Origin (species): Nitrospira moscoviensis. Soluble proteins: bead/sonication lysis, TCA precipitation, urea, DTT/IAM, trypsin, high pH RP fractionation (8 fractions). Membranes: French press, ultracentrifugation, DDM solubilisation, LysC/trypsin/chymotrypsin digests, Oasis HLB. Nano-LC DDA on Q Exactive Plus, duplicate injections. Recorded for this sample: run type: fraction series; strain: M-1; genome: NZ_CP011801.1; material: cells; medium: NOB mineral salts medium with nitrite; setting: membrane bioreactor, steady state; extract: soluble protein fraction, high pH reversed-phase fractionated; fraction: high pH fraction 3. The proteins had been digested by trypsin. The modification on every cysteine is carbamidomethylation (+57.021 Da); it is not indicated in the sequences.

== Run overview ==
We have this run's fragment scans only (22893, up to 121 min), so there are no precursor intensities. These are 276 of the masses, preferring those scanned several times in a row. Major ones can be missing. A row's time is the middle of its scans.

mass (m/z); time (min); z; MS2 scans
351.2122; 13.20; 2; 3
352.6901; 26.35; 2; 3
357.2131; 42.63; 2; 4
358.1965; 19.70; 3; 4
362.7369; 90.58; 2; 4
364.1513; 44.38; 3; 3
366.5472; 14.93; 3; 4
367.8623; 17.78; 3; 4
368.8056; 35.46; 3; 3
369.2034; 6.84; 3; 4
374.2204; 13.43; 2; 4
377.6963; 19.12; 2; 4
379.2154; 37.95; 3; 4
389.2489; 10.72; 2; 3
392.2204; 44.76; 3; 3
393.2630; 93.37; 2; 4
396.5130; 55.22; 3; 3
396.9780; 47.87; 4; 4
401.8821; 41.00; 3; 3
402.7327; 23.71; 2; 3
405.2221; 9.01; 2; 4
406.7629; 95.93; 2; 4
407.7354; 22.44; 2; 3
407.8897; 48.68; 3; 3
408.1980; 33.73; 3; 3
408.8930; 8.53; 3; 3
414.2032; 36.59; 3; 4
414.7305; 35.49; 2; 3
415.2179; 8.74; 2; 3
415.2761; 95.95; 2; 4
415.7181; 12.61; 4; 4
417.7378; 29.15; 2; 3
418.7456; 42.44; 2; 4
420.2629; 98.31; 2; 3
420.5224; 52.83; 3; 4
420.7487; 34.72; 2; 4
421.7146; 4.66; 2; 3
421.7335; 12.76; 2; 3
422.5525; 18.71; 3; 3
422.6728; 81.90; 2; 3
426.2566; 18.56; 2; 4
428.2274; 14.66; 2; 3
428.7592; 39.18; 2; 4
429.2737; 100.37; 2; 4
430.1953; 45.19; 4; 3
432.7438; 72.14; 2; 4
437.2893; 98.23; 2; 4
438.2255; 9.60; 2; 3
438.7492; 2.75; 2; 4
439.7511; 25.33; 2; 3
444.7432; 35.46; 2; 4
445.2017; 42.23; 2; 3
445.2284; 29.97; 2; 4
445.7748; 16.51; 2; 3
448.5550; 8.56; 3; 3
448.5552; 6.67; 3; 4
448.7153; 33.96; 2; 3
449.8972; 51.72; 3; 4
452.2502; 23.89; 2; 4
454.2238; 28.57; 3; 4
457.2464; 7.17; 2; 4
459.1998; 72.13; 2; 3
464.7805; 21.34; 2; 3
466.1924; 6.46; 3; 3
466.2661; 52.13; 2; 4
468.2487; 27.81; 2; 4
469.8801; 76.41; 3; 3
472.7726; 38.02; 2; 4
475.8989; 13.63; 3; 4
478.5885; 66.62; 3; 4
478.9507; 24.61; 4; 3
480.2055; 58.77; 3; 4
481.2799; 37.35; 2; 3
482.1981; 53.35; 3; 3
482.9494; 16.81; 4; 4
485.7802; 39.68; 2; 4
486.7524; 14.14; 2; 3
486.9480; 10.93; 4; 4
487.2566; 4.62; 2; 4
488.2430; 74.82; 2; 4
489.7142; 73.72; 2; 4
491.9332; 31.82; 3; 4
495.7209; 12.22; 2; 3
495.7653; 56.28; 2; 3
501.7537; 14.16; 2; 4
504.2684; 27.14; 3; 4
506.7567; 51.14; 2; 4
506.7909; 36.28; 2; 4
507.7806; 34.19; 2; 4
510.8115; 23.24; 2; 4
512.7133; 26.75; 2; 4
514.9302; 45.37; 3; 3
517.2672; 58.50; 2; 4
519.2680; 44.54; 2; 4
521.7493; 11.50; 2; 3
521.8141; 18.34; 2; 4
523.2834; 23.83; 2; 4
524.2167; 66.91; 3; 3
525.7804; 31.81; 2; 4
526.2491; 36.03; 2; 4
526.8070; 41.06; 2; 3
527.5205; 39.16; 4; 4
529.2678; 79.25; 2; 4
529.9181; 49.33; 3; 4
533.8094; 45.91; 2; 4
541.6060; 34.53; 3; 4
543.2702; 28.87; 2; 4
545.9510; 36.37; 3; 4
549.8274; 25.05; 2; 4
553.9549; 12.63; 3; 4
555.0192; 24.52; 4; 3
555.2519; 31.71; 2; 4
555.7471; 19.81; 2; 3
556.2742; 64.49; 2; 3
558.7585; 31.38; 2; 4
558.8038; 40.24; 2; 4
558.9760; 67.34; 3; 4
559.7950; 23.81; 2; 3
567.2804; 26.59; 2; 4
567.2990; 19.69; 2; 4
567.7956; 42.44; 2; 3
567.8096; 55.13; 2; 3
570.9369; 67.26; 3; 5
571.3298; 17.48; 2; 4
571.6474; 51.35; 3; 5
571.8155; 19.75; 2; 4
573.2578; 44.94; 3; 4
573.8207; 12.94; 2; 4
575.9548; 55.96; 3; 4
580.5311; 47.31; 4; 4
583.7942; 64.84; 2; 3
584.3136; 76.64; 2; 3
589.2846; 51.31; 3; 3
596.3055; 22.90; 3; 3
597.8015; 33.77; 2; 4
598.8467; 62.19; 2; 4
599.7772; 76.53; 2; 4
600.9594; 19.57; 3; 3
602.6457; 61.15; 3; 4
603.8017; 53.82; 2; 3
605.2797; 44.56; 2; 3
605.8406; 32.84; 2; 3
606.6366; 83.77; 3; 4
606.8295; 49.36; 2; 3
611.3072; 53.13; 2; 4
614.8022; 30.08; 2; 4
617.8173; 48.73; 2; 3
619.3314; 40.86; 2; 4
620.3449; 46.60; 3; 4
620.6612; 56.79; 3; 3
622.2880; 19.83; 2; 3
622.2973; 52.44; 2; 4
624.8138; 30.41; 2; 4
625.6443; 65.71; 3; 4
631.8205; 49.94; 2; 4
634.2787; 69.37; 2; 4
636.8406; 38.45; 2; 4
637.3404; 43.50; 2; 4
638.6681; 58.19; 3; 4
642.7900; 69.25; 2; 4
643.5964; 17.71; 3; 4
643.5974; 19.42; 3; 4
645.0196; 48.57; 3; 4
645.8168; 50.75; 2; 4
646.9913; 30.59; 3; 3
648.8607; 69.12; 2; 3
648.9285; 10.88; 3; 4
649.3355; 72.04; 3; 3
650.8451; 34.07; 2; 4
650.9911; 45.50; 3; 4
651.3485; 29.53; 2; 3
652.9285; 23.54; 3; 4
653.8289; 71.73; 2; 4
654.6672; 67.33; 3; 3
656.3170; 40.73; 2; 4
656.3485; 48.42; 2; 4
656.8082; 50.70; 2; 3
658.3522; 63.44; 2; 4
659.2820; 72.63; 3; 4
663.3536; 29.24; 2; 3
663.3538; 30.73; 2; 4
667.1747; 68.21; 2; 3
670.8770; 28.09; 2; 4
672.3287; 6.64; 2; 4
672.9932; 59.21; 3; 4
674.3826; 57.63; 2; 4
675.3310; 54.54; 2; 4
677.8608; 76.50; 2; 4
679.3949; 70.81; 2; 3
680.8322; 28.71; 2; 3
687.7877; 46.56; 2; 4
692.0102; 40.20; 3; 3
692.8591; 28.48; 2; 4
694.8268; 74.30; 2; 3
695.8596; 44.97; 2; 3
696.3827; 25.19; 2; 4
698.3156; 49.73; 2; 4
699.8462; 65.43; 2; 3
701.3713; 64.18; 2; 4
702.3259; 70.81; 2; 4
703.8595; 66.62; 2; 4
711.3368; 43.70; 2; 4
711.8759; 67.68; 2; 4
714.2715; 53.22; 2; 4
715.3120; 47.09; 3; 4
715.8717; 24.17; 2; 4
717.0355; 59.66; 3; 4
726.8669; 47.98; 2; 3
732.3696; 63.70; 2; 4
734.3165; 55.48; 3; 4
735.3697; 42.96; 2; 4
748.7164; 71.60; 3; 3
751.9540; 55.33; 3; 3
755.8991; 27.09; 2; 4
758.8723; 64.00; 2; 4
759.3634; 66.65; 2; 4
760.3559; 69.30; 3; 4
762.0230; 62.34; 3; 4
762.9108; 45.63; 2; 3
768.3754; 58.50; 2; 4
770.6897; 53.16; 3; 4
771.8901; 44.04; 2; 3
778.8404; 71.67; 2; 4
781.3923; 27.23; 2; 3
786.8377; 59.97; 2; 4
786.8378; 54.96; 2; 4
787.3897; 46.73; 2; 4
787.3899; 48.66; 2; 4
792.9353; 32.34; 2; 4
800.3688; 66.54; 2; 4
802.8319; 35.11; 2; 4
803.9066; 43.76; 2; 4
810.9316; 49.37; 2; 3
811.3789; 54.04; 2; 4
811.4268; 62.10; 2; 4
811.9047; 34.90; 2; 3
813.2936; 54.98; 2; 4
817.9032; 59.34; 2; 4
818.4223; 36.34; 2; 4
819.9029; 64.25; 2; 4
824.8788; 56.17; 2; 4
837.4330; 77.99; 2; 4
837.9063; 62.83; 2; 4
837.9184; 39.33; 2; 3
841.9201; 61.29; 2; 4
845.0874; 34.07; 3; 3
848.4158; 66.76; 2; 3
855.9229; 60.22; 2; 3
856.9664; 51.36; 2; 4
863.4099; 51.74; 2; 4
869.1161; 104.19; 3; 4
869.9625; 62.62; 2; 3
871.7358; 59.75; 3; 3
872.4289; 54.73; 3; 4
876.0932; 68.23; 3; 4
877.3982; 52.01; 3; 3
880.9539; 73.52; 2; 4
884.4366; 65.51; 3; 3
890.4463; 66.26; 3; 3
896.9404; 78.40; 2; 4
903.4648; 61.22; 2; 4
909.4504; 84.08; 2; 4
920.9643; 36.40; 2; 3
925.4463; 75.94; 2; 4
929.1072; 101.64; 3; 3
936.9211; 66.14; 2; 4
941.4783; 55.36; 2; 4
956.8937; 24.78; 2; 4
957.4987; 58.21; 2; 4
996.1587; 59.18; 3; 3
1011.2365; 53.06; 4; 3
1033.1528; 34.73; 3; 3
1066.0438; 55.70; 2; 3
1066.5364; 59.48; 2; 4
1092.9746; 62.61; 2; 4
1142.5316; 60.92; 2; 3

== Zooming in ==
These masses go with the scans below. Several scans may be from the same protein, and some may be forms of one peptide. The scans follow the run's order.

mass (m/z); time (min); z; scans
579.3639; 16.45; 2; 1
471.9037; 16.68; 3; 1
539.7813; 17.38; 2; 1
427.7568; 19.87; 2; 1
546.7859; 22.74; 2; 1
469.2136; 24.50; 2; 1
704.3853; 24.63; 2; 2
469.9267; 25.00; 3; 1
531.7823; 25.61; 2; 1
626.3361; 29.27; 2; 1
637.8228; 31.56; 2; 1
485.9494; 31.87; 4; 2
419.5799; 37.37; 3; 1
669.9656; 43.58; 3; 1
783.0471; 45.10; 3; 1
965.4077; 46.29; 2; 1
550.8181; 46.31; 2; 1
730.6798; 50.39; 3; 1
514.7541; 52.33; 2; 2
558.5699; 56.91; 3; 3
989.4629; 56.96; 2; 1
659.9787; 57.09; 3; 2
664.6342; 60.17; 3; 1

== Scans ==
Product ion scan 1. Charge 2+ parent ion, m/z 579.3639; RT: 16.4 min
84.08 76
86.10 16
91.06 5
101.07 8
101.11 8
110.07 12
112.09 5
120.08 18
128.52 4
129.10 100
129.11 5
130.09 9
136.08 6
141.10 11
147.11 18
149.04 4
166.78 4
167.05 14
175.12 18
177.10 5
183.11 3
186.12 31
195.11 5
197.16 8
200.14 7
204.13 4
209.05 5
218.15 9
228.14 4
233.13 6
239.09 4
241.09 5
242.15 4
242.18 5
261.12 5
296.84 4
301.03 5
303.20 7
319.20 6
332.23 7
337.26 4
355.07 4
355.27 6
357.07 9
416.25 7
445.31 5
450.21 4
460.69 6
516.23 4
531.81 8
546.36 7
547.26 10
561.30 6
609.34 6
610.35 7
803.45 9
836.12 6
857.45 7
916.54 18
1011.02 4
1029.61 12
Candidates:
  KLLQETLGKK (prob. 0.99)
Source protein: GYD family protein (NITMOv2_0430, A0A0K2G7B1)
Peak annotations:
K-NH3 immonium	84.08
L/I immonium	86.10
Q immonium	101.07
a1	101.11
y1-H2O	129.10
y1-NH3	130.09
y1	147.11
b2	242.18
y3	332.23
b3-H2O	337.26
b3	355.27
y4	445.31
y5	546.36
y7	803.45
y8	916.54
y9	1029.61

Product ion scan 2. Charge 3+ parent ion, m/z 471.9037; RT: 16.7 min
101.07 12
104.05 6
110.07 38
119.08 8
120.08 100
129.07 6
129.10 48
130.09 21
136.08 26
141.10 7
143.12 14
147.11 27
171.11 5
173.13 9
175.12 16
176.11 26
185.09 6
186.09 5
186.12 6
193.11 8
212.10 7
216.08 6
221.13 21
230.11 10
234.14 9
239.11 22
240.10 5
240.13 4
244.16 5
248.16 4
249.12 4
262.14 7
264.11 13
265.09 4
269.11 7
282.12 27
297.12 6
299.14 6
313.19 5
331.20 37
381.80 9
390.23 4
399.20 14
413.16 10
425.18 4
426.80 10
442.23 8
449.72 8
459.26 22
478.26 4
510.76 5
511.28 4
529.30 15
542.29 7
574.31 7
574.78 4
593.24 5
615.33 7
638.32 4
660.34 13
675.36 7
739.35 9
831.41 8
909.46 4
Candidates:
  FTQQGLTTM(+15.99)KDK (prob. 0.99)
Source protein: GYD family protein (NITMOv2_0430, A0A0K2G7B1)
Peak annotations:
Q immonium	101.07
M immonium	104.05
F immonium	120.08
y1-H2O	129.10
y1-NH3	130.09
y1	147.11
a2	221.13
b2	249.12
y2	262.14
y3	390.23
y9-NH3++	510.76
y10-NH3++	574.78
y5	638.32
b6	675.36
y6	739.35
y8	909.46

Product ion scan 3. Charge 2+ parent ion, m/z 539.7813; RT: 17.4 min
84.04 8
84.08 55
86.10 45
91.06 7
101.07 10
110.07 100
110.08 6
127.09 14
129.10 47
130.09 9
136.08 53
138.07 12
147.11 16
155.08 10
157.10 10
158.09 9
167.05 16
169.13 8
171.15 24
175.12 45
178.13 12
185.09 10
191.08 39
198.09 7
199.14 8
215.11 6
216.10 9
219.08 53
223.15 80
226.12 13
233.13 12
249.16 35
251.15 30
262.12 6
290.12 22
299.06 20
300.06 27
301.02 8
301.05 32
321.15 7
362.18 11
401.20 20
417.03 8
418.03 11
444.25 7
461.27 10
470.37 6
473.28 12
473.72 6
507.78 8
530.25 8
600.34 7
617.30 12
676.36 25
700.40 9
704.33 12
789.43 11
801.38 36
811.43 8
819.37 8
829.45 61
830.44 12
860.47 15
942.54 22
Candidates:
  M(+15.99)AAISQSNLK (prob. 0.99)
Source protein: Transketolase (Tktl, A0A0K2GG43)
Peak annotations:
Q-NH3 immonium	84.04
K-NH3 immonium	84.08
L/I immonium	86.10
Q immonium	101.07
y1-H2O	129.10
y1-NH3	130.09
y1	147.11
b2-CH4SO	155.08
a2	191.08
b2	219.08
b3-CH4SO	226.12
a3	262.12
b3	290.12
y4-NH3	444.25
y4	461.27
prec-CH4SO++	507.78
y6	676.36
y7	789.43
b8	819.37
y8	860.47
Further peaks fit a co-eluting peptide: HIEQVVAAGR (2+, m/z 540.30): y1 175.12, b2 251.15, y5 473.28, y7 700.40, y8 829.45, y9 942.54

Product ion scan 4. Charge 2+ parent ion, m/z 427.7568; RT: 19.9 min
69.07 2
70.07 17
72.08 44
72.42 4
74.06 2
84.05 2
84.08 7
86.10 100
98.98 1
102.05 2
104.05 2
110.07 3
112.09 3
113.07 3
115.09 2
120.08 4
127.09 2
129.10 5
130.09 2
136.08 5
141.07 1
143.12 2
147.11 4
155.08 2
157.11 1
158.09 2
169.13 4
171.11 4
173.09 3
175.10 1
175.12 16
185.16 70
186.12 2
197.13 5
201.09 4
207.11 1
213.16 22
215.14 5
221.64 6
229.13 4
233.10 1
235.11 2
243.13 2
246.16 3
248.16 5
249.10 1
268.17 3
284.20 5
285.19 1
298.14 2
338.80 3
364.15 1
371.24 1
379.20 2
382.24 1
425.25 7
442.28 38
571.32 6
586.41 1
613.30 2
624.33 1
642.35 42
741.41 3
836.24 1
Candidates:
  LVAEPVAR (prob. 0.99)
Source protein: Putative Universal stress protein (NITMOv2_1043, A0A0K2G9E5)
Peak annotations:
P immonium	70.07
V immonium	72.08
E-H2O immonium	84.05
L/I immonium	86.10
E immonium	102.05
R-NH3 immonium	112.09
int. VA-CO	143.12
y1-H2O	157.11
y1-NH3	158.09
int. PV-CO	169.13
int. VA	171.11
int. AE-CO	173.09
y1	175.12
a2	185.16
int. PV	197.13
int. AE	201.09
b2	213.16
y4++	221.64
y2-NH3	229.13
y2	246.16
int. PVA	268.17
b3	284.20
int. AEP	298.14
y4-NH3	425.25
y4	442.28
y5	571.32
y6	642.35

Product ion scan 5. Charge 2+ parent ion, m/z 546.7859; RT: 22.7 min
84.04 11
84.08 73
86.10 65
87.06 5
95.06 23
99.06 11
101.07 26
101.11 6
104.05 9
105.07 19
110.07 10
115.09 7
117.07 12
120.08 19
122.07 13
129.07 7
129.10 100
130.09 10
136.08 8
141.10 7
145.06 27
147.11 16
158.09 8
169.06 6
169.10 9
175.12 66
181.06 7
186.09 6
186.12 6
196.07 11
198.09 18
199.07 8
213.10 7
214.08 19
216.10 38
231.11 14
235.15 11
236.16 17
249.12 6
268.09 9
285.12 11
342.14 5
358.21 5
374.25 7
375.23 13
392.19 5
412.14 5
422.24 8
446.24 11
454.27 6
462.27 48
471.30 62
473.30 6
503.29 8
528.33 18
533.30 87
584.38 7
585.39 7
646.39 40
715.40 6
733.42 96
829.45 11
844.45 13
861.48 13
Candidates:
  GSSQSLASSIR (prob. 0.99)
Source protein: Response regulatory domain-containing protein (NITMOv2_4039, A0A0K2GHJ5)
Peak annotations:
Q-NH3 immonium	84.04
L/I immonium	86.10
Q immonium	101.07
a2	117.07
b2	145.06
y1-NH3	158.09
y1	175.12
int. SQ-H2O	198.09
b3-H2O	214.08
int. SQ	216.10
b4-H2O	342.14
y3-NH3	358.21
y3	375.23
y8-H2O++	422.24
y4	462.27
y5	533.30
y6	646.39
y7-H2O	715.40
y7	733.42
y8-NH3	844.45
y8	861.48

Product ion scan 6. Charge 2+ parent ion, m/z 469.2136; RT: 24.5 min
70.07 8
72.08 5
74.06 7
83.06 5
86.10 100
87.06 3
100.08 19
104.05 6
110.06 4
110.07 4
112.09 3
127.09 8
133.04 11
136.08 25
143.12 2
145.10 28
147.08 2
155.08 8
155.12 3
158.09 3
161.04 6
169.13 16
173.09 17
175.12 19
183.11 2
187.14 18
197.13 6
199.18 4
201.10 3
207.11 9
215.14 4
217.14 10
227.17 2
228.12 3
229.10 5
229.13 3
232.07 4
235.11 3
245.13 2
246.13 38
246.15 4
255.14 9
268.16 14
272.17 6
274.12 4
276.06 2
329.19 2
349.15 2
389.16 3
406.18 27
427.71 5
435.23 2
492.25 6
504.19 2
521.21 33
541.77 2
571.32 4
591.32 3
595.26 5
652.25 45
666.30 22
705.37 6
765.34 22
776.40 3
Candidates:
  ATLMDCAR (prob. 0.99)
Source protein: Transketolase (Tktl, A0A0K2GG43)
Peak annotations:
T immonium	74.06
L/I immonium	86.10
M immonium	104.05
R-NH3 immonium	112.09
C(cam) immonium	133.04
a2	145.10
b2-H2O	155.08
y1-NH3	158.09
b2	173.09
y1	175.12
int. TL-CO	187.14
int. TL-H2O	197.13
int. TL	215.14
int. LM-CO	217.14
y2-NH3	229.13
int. CA	232.07
int. LM	245.13
y2	246.15
b3-H2O	268.16
int. DC	276.06
y3-NH3	389.16
y3	406.18
y4-NH3	504.19
y4	521.21
y5	652.25
y6	765.34

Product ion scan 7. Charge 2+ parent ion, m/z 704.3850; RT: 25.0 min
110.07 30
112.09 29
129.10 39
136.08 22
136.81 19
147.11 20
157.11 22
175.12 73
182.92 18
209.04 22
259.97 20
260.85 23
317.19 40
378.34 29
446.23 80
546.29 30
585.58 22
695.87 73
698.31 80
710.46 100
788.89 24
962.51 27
Candidates:
  RILVIDHDEAAR (prob. 0.90)
Source protein: Response regulatory domain-containing protein (NITMOv2_4041, A0A0K2GHK2)
Peak annotations:
H immonium	110.07
R-NH3 immonium	112.09
y1-H2O	157.11
y1	175.12
y3	317.19
y4	446.23
b9++	546.29
prec-NH3++	695.87
y6	698.31
b6	710.46

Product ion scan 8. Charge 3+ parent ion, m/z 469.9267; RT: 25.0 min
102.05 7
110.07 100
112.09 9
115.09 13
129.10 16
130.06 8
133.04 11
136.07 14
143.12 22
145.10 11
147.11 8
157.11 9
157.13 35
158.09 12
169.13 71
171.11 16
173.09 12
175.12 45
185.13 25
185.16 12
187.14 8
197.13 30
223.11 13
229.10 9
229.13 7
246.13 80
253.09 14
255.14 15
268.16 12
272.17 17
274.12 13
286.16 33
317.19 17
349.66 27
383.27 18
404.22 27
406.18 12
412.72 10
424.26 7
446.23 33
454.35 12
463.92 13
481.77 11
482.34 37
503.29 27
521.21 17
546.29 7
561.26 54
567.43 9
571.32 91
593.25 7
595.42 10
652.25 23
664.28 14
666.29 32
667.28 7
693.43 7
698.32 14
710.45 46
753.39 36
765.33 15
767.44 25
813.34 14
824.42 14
Same neutral mass as scan 7, at another charge and at about the same time. Shared peaks include that scan's b6, b9++, y1, y3, y4 and y6.
Candidates:
  RILVIDHDEAAR (prob. 0.99)
Source protein: Response regulatory domain-containing protein (NITMOv2_4041, A0A0K2GHK2)
Peak annotations:
E immonium	102.05
H immonium	110.07
R-NH3 immonium	112.09
y1-H2O	157.11
y1-NH3	158.09
y1	175.12
y2-NH3	229.13
y3	317.19
y6++	349.66
b3	383.27
b7++	424.26
y4	446.23
a4	454.35
prec-H2O+++	463.92
b8++	481.77
b4	482.34
b9++	546.29
y5	561.26
a5	567.43
b5	595.42
y6	698.32
b6	710.45
y7	813.34
Further peaks fit a co-eluting peptide: ATLMDCAR (2+, m/z 469.21): b2 173.09, y3 406.18, y4 521.21, y5 652.25, y6 765.33

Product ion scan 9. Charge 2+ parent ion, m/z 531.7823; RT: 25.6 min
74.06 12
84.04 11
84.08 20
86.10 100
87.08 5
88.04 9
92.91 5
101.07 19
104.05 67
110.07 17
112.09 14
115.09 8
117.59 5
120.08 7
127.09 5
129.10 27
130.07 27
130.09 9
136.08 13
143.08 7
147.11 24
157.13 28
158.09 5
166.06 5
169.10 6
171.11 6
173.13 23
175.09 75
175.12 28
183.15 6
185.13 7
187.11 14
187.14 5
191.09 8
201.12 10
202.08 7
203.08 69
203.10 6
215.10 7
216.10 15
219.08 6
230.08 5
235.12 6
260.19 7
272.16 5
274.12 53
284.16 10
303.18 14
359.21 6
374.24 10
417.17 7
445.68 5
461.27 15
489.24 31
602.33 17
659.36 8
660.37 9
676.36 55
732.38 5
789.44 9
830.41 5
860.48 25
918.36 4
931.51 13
Compared with scan 3, this peptide measures about 16.00 Da lighter. Recurring here: that scan's y1, y4, y6, y7 and y8. Shifted by that mass: scan 3's b2 to 203.08, b3 to 274.12.
Candidates:
  MAAISQSNLK (prob. 0.99)
Source protein: Transketolase (Tktl, A0A0K2GG43)
Peak annotations:
Q-NH3 immonium	84.04
K-NH3 immonium	84.08
L/I immonium	86.10
Q immonium	101.07
M immonium	104.05
int. AA-CO	115.09
y1-H2O	129.10
y1-NH3	130.09
int. AA	143.08
y1	147.11
int. AI-CO	157.13
int. IS-CO	173.13
a2	175.09
int. AI	185.13
int. IS	201.12
int. SN	202.08
b2	203.08
int. SQ	216.10
y2	260.19
int. AIS	272.16
b3	274.12
y3	374.24
int. SQSN	417.17
y4	461.27
y6	676.36
y7	789.44
y8	860.48
y9	931.51

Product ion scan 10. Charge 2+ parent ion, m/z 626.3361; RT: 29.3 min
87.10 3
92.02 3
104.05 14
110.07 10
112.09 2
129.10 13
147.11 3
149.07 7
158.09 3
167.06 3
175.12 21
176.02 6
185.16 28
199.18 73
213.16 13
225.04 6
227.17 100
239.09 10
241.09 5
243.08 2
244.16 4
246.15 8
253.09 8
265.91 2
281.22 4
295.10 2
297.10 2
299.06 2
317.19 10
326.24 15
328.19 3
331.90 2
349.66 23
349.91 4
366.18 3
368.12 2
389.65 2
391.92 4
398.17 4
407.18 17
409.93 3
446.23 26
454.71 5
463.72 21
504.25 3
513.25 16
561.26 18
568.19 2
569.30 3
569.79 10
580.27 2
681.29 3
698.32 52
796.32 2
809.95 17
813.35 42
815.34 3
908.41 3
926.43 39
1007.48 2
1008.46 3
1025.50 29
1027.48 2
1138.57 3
Compared with scan 7, this peptide measures about 156.10 Da lighter. Shared peaks include that scan's y1, y3, y4 and y6.
Candidates:
  ILVIDHDEAAR (prob. 0.99)
Source protein: Response regulatory domain-containing protein (NITMOv2_4041, A0A0K2GHK2)
Peak annotations:
H immonium	110.07
R-NH3 immonium	112.09
y1-NH3	158.09
y1	175.12
int. LV-CO	185.16
a2	199.18
int. LV	213.16
b2	227.17
y2	246.15
int. DH	253.09
y3	317.19
b3	326.24
int. VID	328.19
y6++	349.66
int. IDH	366.18
int. DHD	368.12
y7-H2O++	398.17
y7++	407.18
y4	446.23
y8-H2O++	454.71
y8++	463.72
y9-H2O++	504.25
y9++	513.25
y5	561.26
y10++	569.79
y6-NH3	681.29
y6	698.32
y7-NH3	796.32
y7	813.35
y8-H2O	908.41
y8	926.43
y9-H2O	1007.48
y9	1025.50

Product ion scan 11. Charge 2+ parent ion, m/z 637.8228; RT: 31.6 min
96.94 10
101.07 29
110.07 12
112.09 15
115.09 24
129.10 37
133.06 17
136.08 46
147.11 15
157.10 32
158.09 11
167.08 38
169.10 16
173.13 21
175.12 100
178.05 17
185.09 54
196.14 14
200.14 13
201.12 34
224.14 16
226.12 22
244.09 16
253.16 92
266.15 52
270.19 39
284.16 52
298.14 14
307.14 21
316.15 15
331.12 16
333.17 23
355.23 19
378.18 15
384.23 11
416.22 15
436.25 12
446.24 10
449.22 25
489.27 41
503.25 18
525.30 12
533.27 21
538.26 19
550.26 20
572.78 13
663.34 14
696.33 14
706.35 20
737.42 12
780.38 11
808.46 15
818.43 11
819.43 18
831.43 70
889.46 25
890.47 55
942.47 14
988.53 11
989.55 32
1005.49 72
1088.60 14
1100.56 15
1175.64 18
Candidates:
  LSDQPALTAACK (prob. 0.99)
Source protein: Deoxyribodipyrimidine photo-lyase (phrA, A0A0K2G6U9)
Peak annotations:
Q immonium	101.07
y1-H2O	129.10
y1	147.11
a2	173.13
b2	201.12
b3-H2O	298.14
y2	307.14
b3	316.15
y3	378.18
y8++	416.22
y4	449.22
y5	550.26
y6	663.34
y8	831.43
y9-NH3	942.47
Further peaks fit a co-eluting peptide: LRPQLEAYER (2+, m/z 637.84): y1 175.12, b2 270.19, y4 538.26, y6 780.38, b7 808.46, y8 1005.49

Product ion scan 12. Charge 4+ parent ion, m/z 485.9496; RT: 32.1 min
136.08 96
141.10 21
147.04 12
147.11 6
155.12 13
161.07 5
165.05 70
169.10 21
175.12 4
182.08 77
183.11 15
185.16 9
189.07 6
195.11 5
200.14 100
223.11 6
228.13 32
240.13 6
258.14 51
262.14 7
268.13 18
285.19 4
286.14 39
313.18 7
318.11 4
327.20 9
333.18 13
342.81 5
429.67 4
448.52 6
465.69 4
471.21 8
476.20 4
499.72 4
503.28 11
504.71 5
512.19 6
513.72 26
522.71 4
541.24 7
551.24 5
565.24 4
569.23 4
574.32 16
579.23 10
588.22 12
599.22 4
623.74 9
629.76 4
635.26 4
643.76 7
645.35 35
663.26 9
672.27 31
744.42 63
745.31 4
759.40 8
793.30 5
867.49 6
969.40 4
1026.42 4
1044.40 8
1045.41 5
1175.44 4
Candidates: not identified

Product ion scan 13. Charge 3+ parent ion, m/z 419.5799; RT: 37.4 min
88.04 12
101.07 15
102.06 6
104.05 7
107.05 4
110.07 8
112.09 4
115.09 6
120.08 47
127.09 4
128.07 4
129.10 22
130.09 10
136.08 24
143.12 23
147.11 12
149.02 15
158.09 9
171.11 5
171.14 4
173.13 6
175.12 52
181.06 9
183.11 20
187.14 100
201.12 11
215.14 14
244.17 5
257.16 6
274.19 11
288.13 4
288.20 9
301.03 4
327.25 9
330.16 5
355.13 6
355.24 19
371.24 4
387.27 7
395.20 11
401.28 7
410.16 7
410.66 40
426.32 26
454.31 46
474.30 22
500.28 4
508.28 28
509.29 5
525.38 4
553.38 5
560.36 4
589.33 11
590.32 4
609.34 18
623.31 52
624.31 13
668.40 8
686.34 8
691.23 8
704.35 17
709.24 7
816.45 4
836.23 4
Candidates:
  RVVVVDDSLVR (prob. 0.99)
Source protein: Amidophosphoribosyltransferase (purF, A0A0K2GAX0)
Peak annotations:
D immonium	88.04
R-NH3 immonium	112.09
b2-NH3++	120.08
y1-NH3	158.09
y1	175.12
y2-NH3	257.16
y2	274.19
a3	327.25
b3	355.24
y3	387.27
a4	426.32
b4	454.31
y4	474.30
a5	525.38
b5	553.38
y5	589.33
b6	668.40
y6-H2O	686.34
y6	704.35
Further peaks fit a co-eluting peptide: TLDLGYR (2+, m/z 419.23): b2 215.14, b3 330.16, y3 395.20, y4 508.28, y5 623.31

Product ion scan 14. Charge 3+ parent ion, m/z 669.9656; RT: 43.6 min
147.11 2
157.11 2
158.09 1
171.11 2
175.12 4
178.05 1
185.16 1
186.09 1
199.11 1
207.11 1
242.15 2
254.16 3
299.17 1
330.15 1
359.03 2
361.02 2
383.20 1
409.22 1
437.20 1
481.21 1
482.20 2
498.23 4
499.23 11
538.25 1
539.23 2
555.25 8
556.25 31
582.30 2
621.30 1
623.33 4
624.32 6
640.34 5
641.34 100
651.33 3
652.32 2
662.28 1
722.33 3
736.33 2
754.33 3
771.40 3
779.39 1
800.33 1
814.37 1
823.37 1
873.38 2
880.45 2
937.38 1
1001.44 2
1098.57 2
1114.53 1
Candidates:
  LGQSDPTMLQHDM(+15.99)EAYR (prob. 0.90)
Source protein: Transketolase (Tktl, A0A0K2GG43)
Peak annotations:
y1-H2O	157.11
y1-NH3	158.09
b2	171.11
y1	175.12
b3	299.17
y3	409.22
y5-CH4SO	621.30
y12-CH4SO++	722.33
y6-CH4SO	736.33
y12++	754.33
y6	800.33
y7-CH4SO	873.38
y7	937.38
y8-CH4SO	1001.44

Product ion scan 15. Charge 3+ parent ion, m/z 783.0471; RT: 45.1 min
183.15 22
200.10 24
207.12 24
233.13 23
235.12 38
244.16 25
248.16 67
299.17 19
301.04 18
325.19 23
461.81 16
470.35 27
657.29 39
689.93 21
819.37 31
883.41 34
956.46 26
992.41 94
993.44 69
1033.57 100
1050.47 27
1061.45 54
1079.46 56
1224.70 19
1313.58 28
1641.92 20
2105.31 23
Candidates:
  RTPYEETDSPHPLNQYGLTK selected as M+1 (prob. 0.90)
Source protein: dTDP-4-dehydrorhamnose reductase (rfbD, A0A0K2GG00)
Peak annotations:
int. PH-CO	207.12
int. PH	235.12
y2	248.16
int. PLN	325.19
b11++	657.29
b14++	819.37
b15++	883.41
b8	992.41
b17++	993.44
y9	1033.57
b9-H2O	1061.45
b9	1079.46
b11	1313.58

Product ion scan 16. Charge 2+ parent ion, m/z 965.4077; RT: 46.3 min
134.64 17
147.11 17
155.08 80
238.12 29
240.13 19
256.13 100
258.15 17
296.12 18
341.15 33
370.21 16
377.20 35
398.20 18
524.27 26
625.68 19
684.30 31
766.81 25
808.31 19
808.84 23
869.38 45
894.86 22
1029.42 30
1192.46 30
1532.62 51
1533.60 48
Candidates:
  AAPGTPDQYCNACFTEK (prob. 0.99)
Source protein: Amidophosphoribosyltransferase (purF, A0A0K2GAX0)
Peak annotations:
y1	147.11
int. PG	155.08
int. PGT-H2O	238.12
b3	240.13
int. PGT	256.13
y2-H2O	258.15
int. PDQ	341.15
a5	370.21
y3	377.20
b5	398.20
y4	524.27
y5	684.30
y12++	766.81
y13-H2O++	808.31
y7	869.38
y8	1029.42
y9	1192.46
y12	1532.62

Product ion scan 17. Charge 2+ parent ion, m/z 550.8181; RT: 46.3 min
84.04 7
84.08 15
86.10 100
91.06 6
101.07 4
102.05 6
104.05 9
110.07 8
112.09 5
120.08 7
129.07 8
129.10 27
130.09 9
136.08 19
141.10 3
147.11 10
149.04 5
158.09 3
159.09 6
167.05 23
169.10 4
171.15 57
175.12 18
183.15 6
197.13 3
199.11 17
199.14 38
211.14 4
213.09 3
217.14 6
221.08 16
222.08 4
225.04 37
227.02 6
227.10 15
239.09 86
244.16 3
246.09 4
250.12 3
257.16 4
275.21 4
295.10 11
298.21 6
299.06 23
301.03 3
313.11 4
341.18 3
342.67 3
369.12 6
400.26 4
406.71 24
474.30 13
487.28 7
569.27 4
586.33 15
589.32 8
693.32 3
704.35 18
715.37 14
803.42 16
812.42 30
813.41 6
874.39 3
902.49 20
Relative to scan 13, this peptide measures about 156.10 Da lighter. Recurring here: that scan's y1, y4, y5 and y6. Shifted by that mass: that scan's b3 to 199.14 (b2 here), b4 to 298.21 (b3 here).
Candidates:
  VVVVDDSLVR (prob. 0.99)
Source protein: Amidophosphoribosyltransferase (purF, A0A0K2GAX0)
Peak annotations:
L/I immonium	86.10
R-NH3 immonium	112.09
y1-NH3	158.09
a2	171.15
y1	175.12
b2	199.14
y2-NH3	257.16
b3	298.21
y4	474.30
y5	589.32
y6	704.35
y7	803.42
y8	902.49

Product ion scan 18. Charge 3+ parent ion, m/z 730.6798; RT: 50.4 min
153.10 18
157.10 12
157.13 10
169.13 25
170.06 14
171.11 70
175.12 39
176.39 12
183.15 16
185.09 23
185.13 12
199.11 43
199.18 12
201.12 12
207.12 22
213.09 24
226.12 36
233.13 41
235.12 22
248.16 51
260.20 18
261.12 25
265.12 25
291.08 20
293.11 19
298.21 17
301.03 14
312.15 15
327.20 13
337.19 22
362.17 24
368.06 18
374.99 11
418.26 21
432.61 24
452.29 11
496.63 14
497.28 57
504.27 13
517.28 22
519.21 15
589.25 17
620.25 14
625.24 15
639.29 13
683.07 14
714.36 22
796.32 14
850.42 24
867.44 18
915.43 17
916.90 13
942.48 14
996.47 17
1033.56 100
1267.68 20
Candidates:
  TPYEETDSPHPLNQYGLTK (prob. 0.90)
Source protein: dTDP-4-dehydrorhamnose reductase (rfbD, A0A0K2GG00)
Peak annotations:
a2	171.11
b2	199.11
y4-NH3++	201.12
y2	248.16
b3	362.17
y4	418.26
y9++	517.28
b5	620.25
y15++	850.42
y17++	996.47
y9	1033.56
y11	1267.68

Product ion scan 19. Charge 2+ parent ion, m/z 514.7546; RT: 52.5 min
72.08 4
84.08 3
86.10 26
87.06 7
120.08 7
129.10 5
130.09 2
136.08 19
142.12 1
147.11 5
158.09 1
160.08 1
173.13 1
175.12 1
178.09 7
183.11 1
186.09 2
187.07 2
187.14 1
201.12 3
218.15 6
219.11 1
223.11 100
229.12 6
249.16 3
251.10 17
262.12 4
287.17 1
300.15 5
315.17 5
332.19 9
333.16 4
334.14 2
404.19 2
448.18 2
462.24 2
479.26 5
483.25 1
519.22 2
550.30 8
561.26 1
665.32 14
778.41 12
Candidates:
  SYLDAFNAK (prob. 0.99)
Source protein: BFN domain-containing protein (NITMOv2_1764, A0A0K2GBD7)
Peak annotations:
K-NH3 immonium	84.08
L/I immonium	86.10
N immonium	87.06
F immonium	120.08
y1-H2O	129.10
y1-NH3	130.09
Y immonium	136.08
y1	147.11
int. NA-CO	158.09
int. NA	186.09
int. DA	187.07
y2-NH3	201.12
y2	218.15
int. AF	219.11
a2	223.11
int. LD	229.12
b2	251.10
int. FN	262.12
int. LDA	300.15
y3-NH3	315.17
y3	332.19
int. AFN	333.16
int. DAF	334.14
int. AFNA	404.19
int. DAFN	448.18
y4-NH3	462.24
y4	479.26
y5	550.30
y6	665.32
y7	778.41

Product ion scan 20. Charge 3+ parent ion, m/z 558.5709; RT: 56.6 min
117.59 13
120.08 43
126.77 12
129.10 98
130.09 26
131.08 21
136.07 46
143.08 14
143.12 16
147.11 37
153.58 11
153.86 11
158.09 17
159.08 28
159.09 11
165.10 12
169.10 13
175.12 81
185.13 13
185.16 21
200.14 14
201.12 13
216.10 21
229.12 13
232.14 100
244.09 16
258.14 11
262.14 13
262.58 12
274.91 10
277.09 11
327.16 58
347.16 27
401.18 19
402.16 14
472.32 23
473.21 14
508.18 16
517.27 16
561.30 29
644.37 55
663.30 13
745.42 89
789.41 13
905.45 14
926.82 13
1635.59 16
Candidates: none found

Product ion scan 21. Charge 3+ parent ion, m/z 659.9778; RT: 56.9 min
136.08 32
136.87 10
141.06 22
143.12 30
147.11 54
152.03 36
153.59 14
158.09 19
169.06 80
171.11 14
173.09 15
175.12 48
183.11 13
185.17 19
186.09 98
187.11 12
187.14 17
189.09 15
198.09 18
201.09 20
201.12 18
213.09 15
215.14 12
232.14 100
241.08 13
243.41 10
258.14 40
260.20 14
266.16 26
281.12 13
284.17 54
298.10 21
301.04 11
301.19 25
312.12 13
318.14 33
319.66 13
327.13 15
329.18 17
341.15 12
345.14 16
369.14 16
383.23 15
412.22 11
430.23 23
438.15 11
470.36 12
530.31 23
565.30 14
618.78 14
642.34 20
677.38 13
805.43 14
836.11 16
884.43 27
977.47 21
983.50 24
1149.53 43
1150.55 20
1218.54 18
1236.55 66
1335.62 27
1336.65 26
Candidates:
  GQEASGIVSGDGDQFFVHK (prob. 0.99)
Source protein: Amidophosphoribosyltransferase (purF, A0A0K2GAX0)
Peak annotations:
y1	147.11
a2	158.09
b2-NH3	169.06
b2	186.09
int. SGI	258.14
y2-H2O	266.16
y2	284.17
b3-NH3	298.10
int. EASG	345.14
b4-NH3	369.14
y3	383.23
y4	530.31
y11++	618.78
y5	677.38
y6	805.43
y8	977.47
y10	1149.53
y11-H2O	1218.54
y11	1236.55
y12	1335.62

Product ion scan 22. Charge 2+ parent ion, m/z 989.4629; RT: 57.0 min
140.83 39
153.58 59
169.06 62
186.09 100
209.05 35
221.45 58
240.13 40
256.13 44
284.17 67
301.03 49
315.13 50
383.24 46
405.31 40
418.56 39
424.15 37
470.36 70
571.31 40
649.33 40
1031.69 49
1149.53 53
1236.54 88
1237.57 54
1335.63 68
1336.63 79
The same neutral mass as scan 21, in a different charge state and at about the same time. Shared peaks include scan 21's b2, y2, y3, y10 and y12.
Candidates:
  GQEASGIVSGDGDQFFVHK (prob. 0.90)
Source protein: Amidophosphoribosyltransferase (purF, A0A0K2GAX0)
Peak annotations:
b2-NH3	169.06
b2	186.09
y2	284.17
b3	315.13
y3	383.24
y10	1149.53
y12	1335.63
y12 isotope	1336.63

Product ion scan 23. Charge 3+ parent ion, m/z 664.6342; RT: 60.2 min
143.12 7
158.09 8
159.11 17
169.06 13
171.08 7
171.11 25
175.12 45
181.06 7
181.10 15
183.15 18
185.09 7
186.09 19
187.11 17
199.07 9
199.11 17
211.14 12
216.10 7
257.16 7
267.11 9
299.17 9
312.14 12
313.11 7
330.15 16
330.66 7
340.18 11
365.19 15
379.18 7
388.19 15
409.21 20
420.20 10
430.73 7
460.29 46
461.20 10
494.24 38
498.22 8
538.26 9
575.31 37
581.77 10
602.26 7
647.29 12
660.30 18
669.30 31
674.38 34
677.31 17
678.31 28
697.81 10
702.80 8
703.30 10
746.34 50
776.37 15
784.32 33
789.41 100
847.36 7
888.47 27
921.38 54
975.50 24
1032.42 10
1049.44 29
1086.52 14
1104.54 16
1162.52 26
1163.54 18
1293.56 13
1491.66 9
Relative to scan 14, the neutral mass is about 15.99 Da lighter. The peaks in common include scan 14's b2, b3, y1 and y3. Moved by the same mass, divided by the ion's charge: scan 14's y6 to 784.32, y7 to 921.38, y12++ to 746.34.
Candidates:
  LGQSDPTMLQHDMEAYR (prob. 0.99)
Source protein: Transketolase (Tktl, A0A0K2GG43)
Peak annotations:
a2	143.12
y1-NH3	158.09
b2	171.11
y1	175.12
b3	299.17
int. PTM-H2O	312.14
int. PTM	330.15
y3	409.21
y7++	461.20
y4	538.26
y9++	581.77
y10++	647.29
y5	669.30
y11++	697.81
y12++	746.34
y6	784.32
y14++	847.36
y7	921.38
y8-NH3	1032.42
y8	1049.44
y9	1162.52
y10	1293.56
y12	1491.66
Further peaks fit a co-eluting peptide: INHEPSPLESVDVDSVVR (3+, m/z 664.67): b3 365.19, y4 460.29, b4 494.24, y5 575.31, y6 674.38, y7 789.41, y9 975.50, y10 1104.54

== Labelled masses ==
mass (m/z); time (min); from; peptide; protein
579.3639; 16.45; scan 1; KLLQETLGKK; GYD family protein (A0A0K2G7B1)
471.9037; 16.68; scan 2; FTQQGLTTM(+15.99)KDK; GYD family protein (A0A0K2G7B1)
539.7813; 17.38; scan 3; M(+15.99)AAISQSNLK; Tktl
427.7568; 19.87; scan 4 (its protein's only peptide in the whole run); LVAEPVAR; Putative Universal stress protein (A0A0K2G9E5) (rests on one peptide)
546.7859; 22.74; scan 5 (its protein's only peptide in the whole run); GSSQSLASSIR; Response regulatory domain-containing protein (A0A0K2GHJ5) (rests on one peptide)
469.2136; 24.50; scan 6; ATLMDCAR; Tktl
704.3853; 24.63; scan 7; RILVIDHDEAAR; Response regulatory domain-containing protein (A0A0K2GHK2)
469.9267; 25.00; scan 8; RILVIDHDEAAR; Response regulatory domain-containing protein (A0A0K2GHK2)
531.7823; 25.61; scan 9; MAAISQSNLK; Tktl
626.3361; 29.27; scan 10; ILVIDHDEAAR; Response regulatory domain-containing protein (A0A0K2GHK2)
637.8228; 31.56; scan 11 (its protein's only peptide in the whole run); LSDQPALTAACK; phrA (rests on one peptide)
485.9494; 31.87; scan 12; unlabelled; -
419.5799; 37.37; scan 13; RVVVVDDSLVR; purF
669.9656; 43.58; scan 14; LGQSDPTMLQHDM(+15.99)EAYR; Tktl
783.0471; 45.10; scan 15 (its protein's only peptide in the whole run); RTPYEETDSPHPLNQYGLTK selected as M+1; rfbD (rests on one peptide)
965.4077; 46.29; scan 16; AAPGTPDQYCNACFTEK; purF
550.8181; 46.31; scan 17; VVVVDDSLVR; purF
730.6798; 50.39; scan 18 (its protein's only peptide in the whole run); TPYEETDSPHPLNQYGLTK; rfbD (rests on one peptide)
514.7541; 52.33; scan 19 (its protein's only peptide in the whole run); SYLDAFNAK; BFN domain-containing protein (A0A0K2GBD7) (rests on one peptide)
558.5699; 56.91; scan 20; unlabelled; -
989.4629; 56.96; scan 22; GQEASGIVSGDGDQFFVHK; purF
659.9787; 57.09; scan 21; GQEASGIVSGDGDQFFVHK; purF
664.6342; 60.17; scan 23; LGQSDPTMLQHDMEAYR; Tktl

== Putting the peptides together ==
- Scans 1 and 2: 2 peptides of GYD family protein (NITMOv2_0430, A0A0K2G7B1). These scans cover residues 10-21 and 92-101 of its 101 residues.
- Scans 3, 6, 9, 14 and 23: 3 peptides of Transketolase (Tktl, A0A0K2GG43). These scans cover residues 186-202, 403-412 and 544-551 of its 621 residues.
- Scans 7, 8 and 10: 2 peptides of Response regulatory domain-containing protein (NITMOv2_4041, A0A0K2GHK2). These scans cover residues 59-70 of its 183 residues.
- Scans 13, 16, 17, 21 and 22: 4 peptides of Amidophosphoribosyltransferase (purF, A0A0K2GAX0). These scans cover residues 43-61, 356-366 and 440-456 of its 476 residues.
- Scans 15 and 18: 2 peptides of dTDP-4-dehydrorhamnose reductase (rfbD, A0A0K2GG00). These scans cover residues 107-126 of its 283 residues.